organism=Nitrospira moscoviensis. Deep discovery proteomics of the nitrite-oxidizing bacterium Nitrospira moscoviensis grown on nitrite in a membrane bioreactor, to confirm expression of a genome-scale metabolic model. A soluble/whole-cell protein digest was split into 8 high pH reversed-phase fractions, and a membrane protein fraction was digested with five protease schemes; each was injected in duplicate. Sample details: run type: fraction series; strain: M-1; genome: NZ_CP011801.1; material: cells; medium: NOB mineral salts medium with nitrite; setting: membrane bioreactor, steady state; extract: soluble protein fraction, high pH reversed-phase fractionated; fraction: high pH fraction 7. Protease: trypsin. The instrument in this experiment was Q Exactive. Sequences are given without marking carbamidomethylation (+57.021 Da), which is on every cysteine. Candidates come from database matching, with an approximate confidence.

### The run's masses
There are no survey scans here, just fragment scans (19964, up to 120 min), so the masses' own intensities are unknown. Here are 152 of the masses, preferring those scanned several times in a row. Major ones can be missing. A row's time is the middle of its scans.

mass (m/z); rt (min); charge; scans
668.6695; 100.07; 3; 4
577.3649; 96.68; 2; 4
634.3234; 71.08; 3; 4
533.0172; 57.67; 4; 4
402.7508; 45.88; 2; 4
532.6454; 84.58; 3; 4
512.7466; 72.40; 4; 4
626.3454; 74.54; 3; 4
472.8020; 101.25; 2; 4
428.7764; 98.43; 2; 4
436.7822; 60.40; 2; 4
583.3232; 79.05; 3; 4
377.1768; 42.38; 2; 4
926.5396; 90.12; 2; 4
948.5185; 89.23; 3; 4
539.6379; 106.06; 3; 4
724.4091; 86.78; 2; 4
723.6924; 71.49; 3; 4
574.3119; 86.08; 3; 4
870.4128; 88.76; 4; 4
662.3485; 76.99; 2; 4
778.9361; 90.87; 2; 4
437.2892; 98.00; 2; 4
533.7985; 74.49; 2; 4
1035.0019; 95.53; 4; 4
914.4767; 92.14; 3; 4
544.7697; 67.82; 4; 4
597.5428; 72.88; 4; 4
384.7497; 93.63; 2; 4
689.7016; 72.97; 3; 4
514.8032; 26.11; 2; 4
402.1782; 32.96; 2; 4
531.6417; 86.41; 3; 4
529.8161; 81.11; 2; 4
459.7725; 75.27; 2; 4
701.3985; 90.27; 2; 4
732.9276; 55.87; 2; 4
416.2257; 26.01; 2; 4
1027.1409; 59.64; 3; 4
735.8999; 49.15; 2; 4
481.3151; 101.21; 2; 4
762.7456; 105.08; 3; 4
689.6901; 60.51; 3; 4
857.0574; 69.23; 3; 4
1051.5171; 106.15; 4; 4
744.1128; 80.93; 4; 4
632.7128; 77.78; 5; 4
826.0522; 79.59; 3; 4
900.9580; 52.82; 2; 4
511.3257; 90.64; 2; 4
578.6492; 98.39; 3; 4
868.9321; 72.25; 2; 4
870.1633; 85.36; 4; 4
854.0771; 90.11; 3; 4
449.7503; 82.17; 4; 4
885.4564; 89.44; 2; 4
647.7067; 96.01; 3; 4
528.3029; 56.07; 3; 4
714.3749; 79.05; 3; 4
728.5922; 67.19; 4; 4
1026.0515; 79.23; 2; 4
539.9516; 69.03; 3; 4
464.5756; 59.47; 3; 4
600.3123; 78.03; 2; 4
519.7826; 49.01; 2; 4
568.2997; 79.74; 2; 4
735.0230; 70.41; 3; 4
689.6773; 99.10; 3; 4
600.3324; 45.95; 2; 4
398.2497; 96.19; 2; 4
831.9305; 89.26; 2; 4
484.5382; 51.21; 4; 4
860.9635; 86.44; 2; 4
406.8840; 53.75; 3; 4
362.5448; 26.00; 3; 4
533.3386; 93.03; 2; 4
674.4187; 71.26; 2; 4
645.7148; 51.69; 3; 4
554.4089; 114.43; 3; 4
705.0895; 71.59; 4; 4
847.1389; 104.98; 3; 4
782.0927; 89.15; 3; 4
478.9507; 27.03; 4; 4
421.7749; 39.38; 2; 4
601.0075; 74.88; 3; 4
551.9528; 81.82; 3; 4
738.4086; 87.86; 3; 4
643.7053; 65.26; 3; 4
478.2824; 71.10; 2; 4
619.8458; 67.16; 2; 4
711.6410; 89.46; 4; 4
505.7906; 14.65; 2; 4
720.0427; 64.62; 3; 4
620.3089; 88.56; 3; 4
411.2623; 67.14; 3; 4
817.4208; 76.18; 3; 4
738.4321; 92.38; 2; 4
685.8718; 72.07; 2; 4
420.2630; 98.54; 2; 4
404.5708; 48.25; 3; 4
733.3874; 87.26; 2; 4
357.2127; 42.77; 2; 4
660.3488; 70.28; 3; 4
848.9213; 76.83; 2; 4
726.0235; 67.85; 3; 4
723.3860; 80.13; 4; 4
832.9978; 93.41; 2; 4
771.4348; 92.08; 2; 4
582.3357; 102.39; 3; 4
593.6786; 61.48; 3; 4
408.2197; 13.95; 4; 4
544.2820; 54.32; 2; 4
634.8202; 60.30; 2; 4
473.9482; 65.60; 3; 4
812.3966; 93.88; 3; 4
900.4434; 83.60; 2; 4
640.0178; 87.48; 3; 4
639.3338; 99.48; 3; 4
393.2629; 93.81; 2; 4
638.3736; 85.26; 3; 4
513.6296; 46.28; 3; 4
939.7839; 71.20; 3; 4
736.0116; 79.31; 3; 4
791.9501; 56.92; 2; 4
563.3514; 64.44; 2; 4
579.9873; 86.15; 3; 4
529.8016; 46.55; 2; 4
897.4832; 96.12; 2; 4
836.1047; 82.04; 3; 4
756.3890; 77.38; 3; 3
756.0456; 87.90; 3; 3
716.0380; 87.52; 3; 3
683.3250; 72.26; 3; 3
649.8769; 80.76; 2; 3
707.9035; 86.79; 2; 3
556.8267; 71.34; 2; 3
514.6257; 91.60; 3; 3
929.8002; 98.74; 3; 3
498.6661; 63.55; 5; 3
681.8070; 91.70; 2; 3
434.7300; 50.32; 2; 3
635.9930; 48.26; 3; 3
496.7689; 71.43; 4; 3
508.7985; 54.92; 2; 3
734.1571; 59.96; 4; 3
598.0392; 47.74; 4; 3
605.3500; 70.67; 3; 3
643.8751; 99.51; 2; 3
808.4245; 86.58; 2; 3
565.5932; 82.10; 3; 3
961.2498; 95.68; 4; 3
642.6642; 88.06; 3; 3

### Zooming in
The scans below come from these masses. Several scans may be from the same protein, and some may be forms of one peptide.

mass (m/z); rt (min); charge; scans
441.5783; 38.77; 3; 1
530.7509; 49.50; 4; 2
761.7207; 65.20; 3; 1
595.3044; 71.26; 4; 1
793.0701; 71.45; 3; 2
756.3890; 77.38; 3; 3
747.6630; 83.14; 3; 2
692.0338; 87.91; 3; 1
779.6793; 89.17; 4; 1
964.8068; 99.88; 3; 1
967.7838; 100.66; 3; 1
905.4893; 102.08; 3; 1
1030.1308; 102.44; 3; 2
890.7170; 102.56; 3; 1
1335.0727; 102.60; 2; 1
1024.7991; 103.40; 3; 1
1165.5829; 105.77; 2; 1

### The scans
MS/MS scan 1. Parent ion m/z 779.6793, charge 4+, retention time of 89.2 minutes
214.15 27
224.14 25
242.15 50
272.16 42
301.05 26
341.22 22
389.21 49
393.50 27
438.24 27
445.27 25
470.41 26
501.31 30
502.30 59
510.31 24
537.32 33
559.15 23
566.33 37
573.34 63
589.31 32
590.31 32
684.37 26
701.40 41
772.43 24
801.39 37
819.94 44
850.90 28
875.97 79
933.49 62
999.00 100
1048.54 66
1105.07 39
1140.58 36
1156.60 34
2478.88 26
Annotation: a2 = 214.15 | b2-H2O = 224.14 | b2 = 242.15 | b3 = 341.22 | y3 = 389.21 | b9-NH3²⁺ = 445.27 | b10-H2O²⁺ = 501.31 | y4 = 502.30 | b10²⁺ = 510.31 | y5 = 573.34 | y6-NH3 = 684.37 | y6 = 701.40 | y7 = 772.43 | y16²⁺ = 875.97 | y17²⁺ = 933.49 | y18²⁺ = 999.00 | y19²⁺ = 1048.54 | y20²⁺ = 1105.07 | y11 = 1156.60
Best hit: QLVKPGSPVLVMDLLRPDSPEAAQAIVDR with an M+1 precursor
Reliability: highly likely
Protein: Methyltransferase domain-containing protein (NITMOv2_1081, A0A0K2GAA0)

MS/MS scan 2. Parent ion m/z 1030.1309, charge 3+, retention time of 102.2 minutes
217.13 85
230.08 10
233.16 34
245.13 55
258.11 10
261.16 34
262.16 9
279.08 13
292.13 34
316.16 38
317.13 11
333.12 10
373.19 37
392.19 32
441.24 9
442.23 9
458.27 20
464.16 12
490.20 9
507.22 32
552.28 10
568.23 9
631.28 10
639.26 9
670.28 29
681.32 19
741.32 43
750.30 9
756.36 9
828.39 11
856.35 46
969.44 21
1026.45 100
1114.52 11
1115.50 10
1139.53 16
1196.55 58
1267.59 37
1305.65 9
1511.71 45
Annotation: internal PF-CO = 217.13 | internal DN = 230.08 | a2 = 233.16 | internal PF = 245.13 | internal QE = 258.11 | b2 = 261.16 | internal M[Oxidation]M = 279.08 | internal YQ = 292.13 | internal PFA = 316.16 | internal MGQ = 317.13 | internal GQM[Oxidation] = 333.12 | internal QPF = 373.19 | y3 = 392.19 | y4-NH3 = 490.20 | y4 = 507.22 | b4 = 552.28 | internal YQEF = 568.23 | y5 = 670.28 | b5 = 681.32 | y6 = 741.32 | y14²⁺ = 756.36 | b6 = 828.39 | y7 = 856.35 | y8 = 969.44 | y9 = 1026.45 | b9 = 1114.52 | y10 = 1139.53 | y11 = 1196.55 | y12 = 1267.59 | y14 = 1511.71
Best hit: FLYQEFTGQM[Oxidation]MGQPFAGIGIDAYDNMK
Reliability: more likely than not
Other possibilities: FLYQEFTGQMM[Oxidation]GQPFAGIGIDAYDNMK (less likely)
Localization is not certain.
Protein: DUF1579 domain-containing protein (NITMOv2_0449, A0A0K2G7H0)

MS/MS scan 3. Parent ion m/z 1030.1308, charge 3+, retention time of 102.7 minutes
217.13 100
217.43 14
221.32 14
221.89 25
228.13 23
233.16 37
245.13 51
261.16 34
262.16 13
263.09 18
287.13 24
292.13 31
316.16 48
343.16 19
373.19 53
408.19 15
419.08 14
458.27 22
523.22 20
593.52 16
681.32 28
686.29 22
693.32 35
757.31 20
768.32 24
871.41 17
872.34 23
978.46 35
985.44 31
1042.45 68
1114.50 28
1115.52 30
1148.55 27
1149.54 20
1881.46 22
Annotation: internal GIG = 228.13 | a2 = 233.16 | b2 = 261.16 | internal TGQ = 287.13 | internal PFA = 316.16 | internal QPF = 373.19 | y3 = 408.19 | y4 = 523.22 | b5 = 681.32 | y5 = 686.29 | y6 = 757.31 | y7 = 872.34 | y8 = 985.44 | y9 = 1042.45 | b9 = 1114.50 | y11-CH4SO = 1148.55
Best hit: FLYQEFTGQMMGQPFAGIGIDAYDNM[Oxidation]K
Reliability: highly likely
Protein: DUF1579 domain-containing protein (NITMOv2_0449, A0A0K2G7H0)

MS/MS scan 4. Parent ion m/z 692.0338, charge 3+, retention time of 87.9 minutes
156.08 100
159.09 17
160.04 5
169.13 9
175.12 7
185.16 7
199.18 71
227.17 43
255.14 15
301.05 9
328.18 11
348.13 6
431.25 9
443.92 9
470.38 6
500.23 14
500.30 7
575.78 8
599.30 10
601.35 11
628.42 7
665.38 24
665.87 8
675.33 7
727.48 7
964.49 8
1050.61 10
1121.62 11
Annotation: y1 = 156.08 | imm. W = 159.09 | a2 = 199.18 | b2 = 227.17 | y2 = 255.14 | y5 = 500.23 | y6 = 599.30
Best hit: LLIDVIDDRHWVVGGMVH
Reliability: highly likely
Protein: Methyltransferase domain-containing protein (NITMOv2_1081, A0A0K2GAA0)

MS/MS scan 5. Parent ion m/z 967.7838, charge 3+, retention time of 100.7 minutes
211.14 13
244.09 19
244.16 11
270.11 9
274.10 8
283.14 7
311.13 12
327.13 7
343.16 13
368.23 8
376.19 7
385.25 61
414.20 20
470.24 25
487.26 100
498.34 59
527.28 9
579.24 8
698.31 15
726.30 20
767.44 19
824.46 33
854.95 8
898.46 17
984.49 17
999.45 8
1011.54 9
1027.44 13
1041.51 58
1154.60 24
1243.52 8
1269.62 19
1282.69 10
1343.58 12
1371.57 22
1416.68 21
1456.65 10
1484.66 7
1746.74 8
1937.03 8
Annotation: internal IP = 211.14 | internal PGD = 270.11 | internal SEG = 274.10 | internal GPGD = 327.13 | y3-NH3 = 368.23 | internal IFD = 376.19 | y3 = 385.25 | y4 = 498.34 | b4 = 579.24 | a5 = 698.31 | b5 = 726.30 | y7 = 767.44 | y8 = 824.46 | y9 = 984.49 | a8 = 999.45 | b8 = 1027.44 | y10 = 1041.51 | y11 = 1154.60 | b10 = 1243.52 | y12 = 1269.62 | a12 = 1343.58 | b12 = 1371.57 | y13 = 1416.68 | b13 = 1484.66 | b15 = 1746.74
Best hit: FRDCFPGFSEGAIFDLGCGPGDIPIR with an M+1 precursor
Reliability: almost certain
Protein: Methyltransferase domain-containing protein (NITMOv2_1081, A0A0K2GAA0)

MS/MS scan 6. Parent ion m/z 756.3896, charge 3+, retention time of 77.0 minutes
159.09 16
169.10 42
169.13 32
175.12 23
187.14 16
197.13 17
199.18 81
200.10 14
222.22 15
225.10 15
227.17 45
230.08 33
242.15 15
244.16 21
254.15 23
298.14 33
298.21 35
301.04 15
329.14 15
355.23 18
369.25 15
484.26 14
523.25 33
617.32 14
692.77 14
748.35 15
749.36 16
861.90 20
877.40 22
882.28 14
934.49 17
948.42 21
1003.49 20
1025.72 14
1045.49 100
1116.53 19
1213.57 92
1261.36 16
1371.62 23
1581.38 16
Annotation: imm. W = 159.09 | internal PA = 169.10 | y1 = 175.12 | a2 = 199.18 | internal AQ = 200.10 | b2 = 227.17 | internal AAV = 242.15 | internal PAE = 298.14 | b3 = 298.21 | internal IAAV = 355.23 | b4 = 369.25 | y9²⁺ = 523.25 | y5 = 617.32 | y6 = 748.35 | y7 = 877.40 | y8 = 948.42 | y9 = 1045.49 | y10 = 1116.53 | y11 = 1213.57
Best hit: IIAAVSAAAQGTPAPAEMAQWGR
Reliability: almost certain
Protein: Urate oxidase N-terminal domain-containing protein (NITMOv2_4065, A0A0K2GHX6)

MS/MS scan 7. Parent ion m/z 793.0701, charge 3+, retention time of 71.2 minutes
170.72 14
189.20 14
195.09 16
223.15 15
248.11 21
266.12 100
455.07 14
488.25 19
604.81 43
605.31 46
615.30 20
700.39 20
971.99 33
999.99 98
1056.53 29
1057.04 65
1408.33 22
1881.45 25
Annotation: internal GH = 195.09 | b3-H2O = 248.11 | b3 = 266.12 | y11²⁺ = 604.81 | y11²⁺ isotope = 605.31 | y19²⁺ = 999.99 | y20²⁺ = 1056.53 | y20²⁺ isotope = 1057.04
Best hit: AGHLGATLYAVDAASYFSRPGPR
Reliability: about even
Protein: ABC-type transport system periplasmic binding protein (NITMOv2_1427, A0A0K2GAE3), if the peptide is right

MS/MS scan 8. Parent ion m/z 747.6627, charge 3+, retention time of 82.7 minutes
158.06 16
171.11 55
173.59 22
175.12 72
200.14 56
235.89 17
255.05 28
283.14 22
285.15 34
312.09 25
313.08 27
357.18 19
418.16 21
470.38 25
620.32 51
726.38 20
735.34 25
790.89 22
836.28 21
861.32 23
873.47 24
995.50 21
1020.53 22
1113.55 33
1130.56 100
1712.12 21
Annotation: nothing assigned
Best hit: no reliable match

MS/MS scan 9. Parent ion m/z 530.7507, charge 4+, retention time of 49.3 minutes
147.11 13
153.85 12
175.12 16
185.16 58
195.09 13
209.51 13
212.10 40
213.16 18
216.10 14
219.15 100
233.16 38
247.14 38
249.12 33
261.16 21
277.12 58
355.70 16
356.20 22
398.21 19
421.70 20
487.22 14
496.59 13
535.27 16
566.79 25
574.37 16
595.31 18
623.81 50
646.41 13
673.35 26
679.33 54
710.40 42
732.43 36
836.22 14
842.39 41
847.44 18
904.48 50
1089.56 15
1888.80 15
Annotation: y1 = 147.11 | a2 = 185.16 | b2 = 213.16 | y4 = 398.21 | y8²⁺ = 421.70 | y9²⁺ = 487.22 | y5 = 535.27 | y7 = 679.33 | y8 = 842.39
Best hit: LVDSNTQIFEMYGSHGHGK
Reliability: highly likely
Protein: DUF1579 domain-containing protein (NITMOv2_0449, A0A0K2G7H0)

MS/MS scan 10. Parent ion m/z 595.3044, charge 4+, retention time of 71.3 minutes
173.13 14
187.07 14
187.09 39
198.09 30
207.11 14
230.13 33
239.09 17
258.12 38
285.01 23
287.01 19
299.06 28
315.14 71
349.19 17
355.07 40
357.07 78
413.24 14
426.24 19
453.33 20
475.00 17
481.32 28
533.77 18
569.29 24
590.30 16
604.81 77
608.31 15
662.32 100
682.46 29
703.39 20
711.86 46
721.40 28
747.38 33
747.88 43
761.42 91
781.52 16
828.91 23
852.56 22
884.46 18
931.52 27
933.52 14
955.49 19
Annotation: y4 = 426.24 | y9²⁺ = 533.77 | y10²⁺ = 569.29 | b7-H2O = 590.30 | y11²⁺ = 604.81 | b7 = 608.31 | y12²⁺ = 662.32 | b8-H2O = 703.39 | y13²⁺ = 711.86 | b8 = 721.40 | y14²⁺ = 747.38 | y14²⁺ isotope = 747.88 | y15²⁺ = 828.91 | b9 = 884.46 | b10 = 955.49
Best hit: AGHLGATLYAVDAASYFSRPGPR with an M+1 precursor
Reliability: highly likely
Protein: ABC-type transport system periplasmic binding protein (NITMOv2_1427, A0A0K2GAE3)

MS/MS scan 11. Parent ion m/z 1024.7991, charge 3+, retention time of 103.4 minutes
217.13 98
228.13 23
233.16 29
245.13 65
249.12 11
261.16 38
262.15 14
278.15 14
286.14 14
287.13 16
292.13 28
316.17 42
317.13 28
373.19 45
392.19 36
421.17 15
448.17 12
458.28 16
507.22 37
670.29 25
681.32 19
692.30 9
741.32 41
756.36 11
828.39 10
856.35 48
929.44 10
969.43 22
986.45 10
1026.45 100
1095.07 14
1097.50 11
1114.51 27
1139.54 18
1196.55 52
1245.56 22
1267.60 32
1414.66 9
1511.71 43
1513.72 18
Against scan 3, the neutral mass is about 16.00 Da lighter. Recurring here: that scan's b2, b5 and b9. Moved by the same mass: scan 3's y3 to 392.19, y4 to 507.22, y5 to 670.29, y6 to 741.32, y7 to 856.35.
Annotation: internal PF-CO = 217.13 | internal GIG = 228.13 | a2 = 233.16 | internal PF = 245.13 | internal FT = 249.12 | b2 = 261.16 | y2 = 278.15 | internal GID = 286.14 | internal TGQ = 287.13 | internal YQ = 292.13 | internal PFA = 316.17 | internal GQM = 317.13 | internal QPF = 373.19 | y3 = 392.19 | internal YQE = 421.17 | internal GQMM = 448.17 | y4 = 507.22 | y5 = 670.29 | b5 = 681.32 | y6 = 741.32 | y14²⁺ = 756.36 | b6 = 828.39 | y7 = 856.35 | b7 = 929.44 | y8 = 969.43 | b8 = 986.45 | y9 = 1026.45 | b9-NH3 = 1097.50 | b9 = 1114.51 | y10 = 1139.54 | y11 = 1196.55 | b10 = 1245.56 | y12 = 1267.60 | y13 = 1414.66 | y14 = 1511.71
Best hit: FLYQEFTGQMMGQPFAGIGIDAYDNMK
Reliability: almost certain
Protein: DUF1579 domain-containing protein (NITMOv2_0449, A0A0K2G7H0)

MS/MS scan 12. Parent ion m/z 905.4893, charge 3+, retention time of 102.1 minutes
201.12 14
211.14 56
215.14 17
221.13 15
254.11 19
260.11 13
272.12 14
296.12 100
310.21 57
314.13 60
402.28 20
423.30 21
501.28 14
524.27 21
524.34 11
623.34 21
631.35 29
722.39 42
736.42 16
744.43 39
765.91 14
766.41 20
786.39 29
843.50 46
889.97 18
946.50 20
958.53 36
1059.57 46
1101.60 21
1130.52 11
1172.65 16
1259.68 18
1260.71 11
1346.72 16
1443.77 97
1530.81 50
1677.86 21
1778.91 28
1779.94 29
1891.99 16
Annotation: b2 = 201.12 | internal LP = 211.14 | internal LT = 215.14 | internal SPS-H2O = 254.11 | internal SPS = 272.12 | internal PSE-H2O = 296.12 | internal PLV = 310.21 | internal PSE = 314.13 | y3 = 402.28 | internal PLVL = 423.30 | internal PSEPL = 524.27 | internal PLVLT = 524.34 | internal PSEPLV = 623.34 | y5 = 631.35 | y13²⁺ = 722.39 | y6 = 744.43 | y14²⁺ = 765.91 | y14²⁺ isotope = 766.41 | y7 = 843.50 | y16²⁺ = 889.97 | y17²⁺ = 946.50 | y8 = 958.53 | y9 = 1059.57 | y10 = 1172.65 | y11 = 1259.68 | y12 = 1346.72 | y13 = 1443.77 | y14 = 1530.81 | y15 = 1677.86 | y16 = 1778.91 | y17 = 1891.99
Best hit: SLPSEPLVLTFSPSSLTDVLNDVKR
Reliability: almost certain
Protein: ABC-type transport system periplasmic binding protein (NITMOv2_1427, A0A0K2GAE3)

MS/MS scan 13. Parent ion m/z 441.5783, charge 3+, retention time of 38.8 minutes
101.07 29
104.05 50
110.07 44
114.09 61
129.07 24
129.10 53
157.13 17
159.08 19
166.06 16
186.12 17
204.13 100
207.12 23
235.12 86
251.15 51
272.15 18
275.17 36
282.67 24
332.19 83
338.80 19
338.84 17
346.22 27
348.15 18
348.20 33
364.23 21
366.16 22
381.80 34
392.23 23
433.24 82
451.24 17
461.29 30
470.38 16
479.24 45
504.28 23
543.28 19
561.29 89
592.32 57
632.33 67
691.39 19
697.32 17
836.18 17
Annotation: internal AG-CO = 101.07 | imm. M = 104.05 | imm. H = 110.07 | internal AG = 129.07 | y1-H2O = 129.10 | internal TG = 159.08 | y2-H2O = 186.12 | y2 = 204.13 | internal PH-CO = 207.12 | internal PH = 235.12 | internal HL = 251.15 | y7-H2O²⁺ = 272.15 | y3 = 275.17 | y4 = 332.19 | b3-H2O = 348.15 | internal PHL = 348.20 | internal HLL = 364.23 | b3 = 366.16 | y5 = 433.24 | internal PHLL = 461.29 | b4 = 479.24 | y6 = 504.28 | y7-H2O = 543.28 | y7 = 561.29 | b5 = 592.32 | y8 = 632.33 | b6 = 691.39
Best hit: MPHLLVAGATGAGK
Reliability: almost certain
Protein: DNA translocase FtsK 2 (ftsK, A0A0K2G7I9)

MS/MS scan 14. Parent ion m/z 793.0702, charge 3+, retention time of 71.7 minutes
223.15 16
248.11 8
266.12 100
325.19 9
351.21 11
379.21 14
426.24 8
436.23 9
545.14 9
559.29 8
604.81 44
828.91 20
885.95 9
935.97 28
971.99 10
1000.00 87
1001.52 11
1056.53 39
Annotation: b3-H2O = 248.11 | b3 = 266.12 | a4 = 351.21 | b4 = 379.21 | y4 = 426.24 | b5 = 436.23 | y11²⁺ = 604.81 | y15²⁺ = 828.91 | y17²⁺ = 935.97 | y19²⁺ = 1000.00 | y20²⁺ = 1056.53
Best hit: AGHLGATLYAVDAASYFSRPGPR
Reliability: highly likely
Protein: ABC-type transport system periplasmic binding protein (NITMOv2_1427, A0A0K2GAE3)

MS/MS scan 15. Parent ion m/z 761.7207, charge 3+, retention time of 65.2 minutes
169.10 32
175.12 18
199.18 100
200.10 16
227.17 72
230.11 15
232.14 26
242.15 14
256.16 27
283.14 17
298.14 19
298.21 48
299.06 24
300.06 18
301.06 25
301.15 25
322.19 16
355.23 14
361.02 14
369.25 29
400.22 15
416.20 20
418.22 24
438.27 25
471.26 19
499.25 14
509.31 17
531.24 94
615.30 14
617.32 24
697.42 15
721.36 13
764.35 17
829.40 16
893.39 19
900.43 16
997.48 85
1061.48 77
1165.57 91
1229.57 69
Relative to scan 6, the neutral mass is about 15.99 Da heavier. The peaks in common include that scan's b2, b3, b4, y1 and y5. Shifted by that mass, divided by the ion's charge: scan 6's y6 to 764.35, y7 to 893.39, y9 to 1061.48, y9²⁺ to 531.24, y11 to 1229.57.
Annotation: internal PA = 169.10 | y1 = 175.12 | a2 = 199.18 | internal AQ = 200.10 | b2 = 227.17 | internal SAA = 230.11 | y2 = 232.14 | internal AAV = 242.15 | internal IAA = 256.16 | internal PAE = 298.14 | b3 = 298.21 | internal SAAA = 301.15 | internal IAAV = 355.23 | b4 = 369.25 | y3 = 418.22 | y9-CH4SO²⁺ = 499.25 | y9²⁺ = 531.24 | y11²⁺ = 615.30 | y5 = 617.32 | b8 = 697.42 | y6 = 764.35 | y16²⁺ = 829.40 | y7 = 893.39 | y8-CH4SO = 900.43 | y9-CH4SO = 997.48 | y9 = 1061.48 | y11-CH4SO = 1165.57 | y11 = 1229.57
Best hit: IIAAVSAAAQGTPAPAEM[Oxidation]AQWGR
Reliability: almost certain
Protein: Urate oxidase N-terminal domain-containing protein (NITMOv2_4065, A0A0K2GHX6)

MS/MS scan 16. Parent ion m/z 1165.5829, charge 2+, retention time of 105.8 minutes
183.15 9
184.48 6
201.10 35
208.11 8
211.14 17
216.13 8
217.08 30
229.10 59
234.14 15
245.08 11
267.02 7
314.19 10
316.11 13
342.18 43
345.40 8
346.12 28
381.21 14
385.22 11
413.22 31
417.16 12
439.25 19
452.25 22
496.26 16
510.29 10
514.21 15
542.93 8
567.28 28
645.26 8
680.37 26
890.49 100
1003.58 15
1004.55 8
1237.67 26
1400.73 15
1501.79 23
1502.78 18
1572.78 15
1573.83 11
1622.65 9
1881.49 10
Annotation: nothing assigned
Best hit: unknown
Several fragments fit a peptide of similar m/z: TDEAPMLATYSFLPIINAFSK (2+), giving b2 = 217.08 | y2 = 234.14 | b3 = 346.12 | y3 = 381.21 | b4 = 417.16 | y4 = 452.25 | b5 = 514.21 | b6 = 645.26

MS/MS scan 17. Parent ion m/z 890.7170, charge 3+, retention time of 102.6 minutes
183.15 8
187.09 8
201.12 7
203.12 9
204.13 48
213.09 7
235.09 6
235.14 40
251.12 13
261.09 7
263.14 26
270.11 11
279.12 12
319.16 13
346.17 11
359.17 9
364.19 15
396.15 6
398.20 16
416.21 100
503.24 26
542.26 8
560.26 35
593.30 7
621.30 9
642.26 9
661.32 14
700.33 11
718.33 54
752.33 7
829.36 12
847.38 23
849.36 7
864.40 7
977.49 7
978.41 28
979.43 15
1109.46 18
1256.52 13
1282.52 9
Annotation: internal VT = 201.12 | y2 = 204.13 | internal PD = 213.09 | a2 = 235.14 | internal FM-CO = 251.12 | internal ME = 261.09 | b2 = 263.14 | internal PDG = 270.11 | internal FM = 279.12 | y3 = 319.16 | b3-H2O = 346.17 | internal TAW = 359.17 | b3 = 364.19 | y4-H2O = 398.20 | y4 = 416.21 | y5 = 503.24 | y6-H2O = 542.26 | y6 = 560.26 | a5 = 593.30 | b5 = 621.30 | y7 = 661.32 | y8-H2O = 700.33 | y8 = 718.33 | y9-H2O = 829.36 | y9 = 847.38 | b7-H2O = 849.36 | y10 = 978.41 | y11 = 1109.46 | y12 = 1256.52 | b12-H2O = 1282.52
Best hit: YVTAWMDSMGTGIFMMEGTGSPDGK with an M+1 precursor
Reliability: almost certain
Protein: DUF1579 domain-containing protein (NITMOv2_0449, A0A0K2G7H0)

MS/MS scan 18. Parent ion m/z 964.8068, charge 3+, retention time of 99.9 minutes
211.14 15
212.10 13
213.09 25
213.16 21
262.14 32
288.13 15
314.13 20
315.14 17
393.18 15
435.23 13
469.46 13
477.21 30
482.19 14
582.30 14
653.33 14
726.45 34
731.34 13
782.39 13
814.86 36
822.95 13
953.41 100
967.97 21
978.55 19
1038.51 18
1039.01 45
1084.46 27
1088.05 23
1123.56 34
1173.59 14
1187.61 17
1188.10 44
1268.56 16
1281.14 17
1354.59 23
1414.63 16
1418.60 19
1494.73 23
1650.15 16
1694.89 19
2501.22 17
Annotation: b2-H2O = 213.09 | b3-H2O = 314.13 | y8²⁺ = 477.21 | y8 = 953.41 | y19²⁺ = 1038.51 | y19²⁺ isotope = 1039.01 | y9 = 1084.46 | y20²⁺ = 1088.05 | y21²⁺ = 1123.56 | y22²⁺ = 1187.61 | y11 = 1268.56 | y13 = 1494.73 | b16 = 1694.89
Best hit: ETTWQAVAAARPDILAIMPCGYSVDR with an M+1 precursor
Reliability: about even
Other possibilities: ETTWQ[Deamidated]AVAAARPDILAIMPCGYSVDR (about even)
The 1 Da shift has two readings: isotope or deamidation.
Protein: ABC-type transport system periplasmic binding protein (NITMOv2_1427, A0A0K2GAE3)

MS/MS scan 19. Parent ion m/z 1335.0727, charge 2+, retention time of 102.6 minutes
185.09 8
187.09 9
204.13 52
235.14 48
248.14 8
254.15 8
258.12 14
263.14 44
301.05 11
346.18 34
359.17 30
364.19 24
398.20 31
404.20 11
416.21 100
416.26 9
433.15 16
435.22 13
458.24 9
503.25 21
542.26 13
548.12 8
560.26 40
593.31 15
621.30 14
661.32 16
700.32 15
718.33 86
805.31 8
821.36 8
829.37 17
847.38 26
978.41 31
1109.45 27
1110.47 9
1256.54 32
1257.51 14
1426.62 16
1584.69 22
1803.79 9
Annotation: internal SP = 185.09 | y2 = 204.13 | a2 = 235.14 | internal AW = 258.12 | b2 = 263.14 | b3-H2O = 346.18 | internal TAW = 359.17 | b3 = 364.19 | y4-H2O = 398.20 | y4 = 416.21 | internal WMD = 433.15 | b4 = 435.22 | internal VTAW = 458.24 | y5 = 503.25 | y6-H2O = 542.26 | y6 = 560.26 | a5 = 593.31 | b5 = 621.30 | y7 = 661.32 | y8-H2O = 700.32 | y8 = 718.33 | y9-H2O = 829.37 | y9 = 847.38 | y10 = 978.41 | y11 = 1109.45 | y12 = 1256.54 | y14 = 1426.62 | y16 = 1584.69
Best hit: YVTAWMDSMGTGIFMMEGTGSPDGK
Reliability: almost certain
Protein: DUF1579 domain-containing protein (NITMOv2_0449, A0A0K2G7H0)

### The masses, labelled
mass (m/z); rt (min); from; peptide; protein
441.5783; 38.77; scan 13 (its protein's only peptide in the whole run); MPHLLVAGATGAGK; ftsK (rests on one peptide)
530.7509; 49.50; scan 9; LVDSNTQIFEMYGSHGHGK; DUF1579 domain-containing protein (A0A0K2G7H0)
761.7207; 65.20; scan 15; IIAAVSAAAQGTPAPAEM[Oxidation]AQWGR; Urate oxidase N-terminal domain-containing protein (A0A0K2GHX6)
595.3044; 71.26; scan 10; AGHLGATLYAVDAASYFSRPGPR with an M+1 precursor; ABC-type transport system periplasmic binding protein (A0A0K2GAE3)
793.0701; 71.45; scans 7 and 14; AGHLGATLYAVDAASYFSRPGPR; ABC-type transport system periplasmic binding protein (A0A0K2GAE3)
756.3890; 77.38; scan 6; IIAAVSAAAQGTPAPAEMAQWGR; Urate oxidase N-terminal domain-containing protein (A0A0K2GHX6)
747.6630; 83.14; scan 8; not assigned; -
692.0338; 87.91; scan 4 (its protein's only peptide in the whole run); LLIDVIDDRHWVVGGMVH; Methyltransferase domain-containing protein (A0A0K2GAA0) (rests on one peptide)
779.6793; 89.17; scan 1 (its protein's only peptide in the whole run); QLVKPGSPVLVMDLLRPDSPEAAQAIVDR with an M+1 precursor; Methyltransferase domain-containing protein (A0A0K2GAA0) (rests on one peptide)
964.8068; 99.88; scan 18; ETTWQAVAAARPDILAIMPCGYSVDR with an M+1 precursor (uncertain); ABC-type transport system periplasmic binding protein (A0A0K2GAE3)
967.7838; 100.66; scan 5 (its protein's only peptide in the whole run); FRDCFPGFSEGAIFDLGCGPGDIPIR with an M+1 precursor; Methyltransferase domain-containing protein (A0A0K2GAA0) (rests on one peptide)
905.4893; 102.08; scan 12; SLPSEPLVLTFSPSSLTDVLNDVKR; ABC-type transport system periplasmic binding protein (A0A0K2GAE3)
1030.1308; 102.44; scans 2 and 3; FLYQEFTGQMMGQPFAGIGIDAYDNM[Oxidation]K; DUF1579 domain-containing protein (A0A0K2G7H0)
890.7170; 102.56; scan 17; YVTAWMDSMGTGIFMMEGTGSPDGK with an M+1 precursor; DUF1579 domain-containing protein (A0A0K2G7H0)
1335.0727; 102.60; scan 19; YVTAWMDSMGTGIFMMEGTGSPDGK; DUF1579 domain-containing protein (A0A0K2G7H0)
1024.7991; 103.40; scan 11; FLYQEFTGQMMGQPFAGIGIDAYDNMK; DUF1579 domain-containing protein (A0A0K2G7H0)
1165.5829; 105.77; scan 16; not assigned; -

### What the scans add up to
- Scans 1, 4 and 5: 3 peptides of Methyltransferase domain-containing protein (NITMOv2_1081, A0A0K2GAA0). These scans cover residues 35-60, 136-164 and 202-219 of its 219 residues.
- Scans 2, 3, 9, 11, 17 and 19: 3 peptides of DUF1579 domain-containing protein (NITMOv2_0449, A0A0K2G7H0). These scans cover residues 91-117, 120-144 and 168-186 of its 203 residues.
- Scans 10, 12, 14 and 18: 3 peptides of ABC-type transport system periplasmic binding protein (NITMOv2_1427, A0A0K2GAE3). These scans cover residues 109-133, 208-233 and 251-273 of its 312 residues. Scan 7 may belong here too.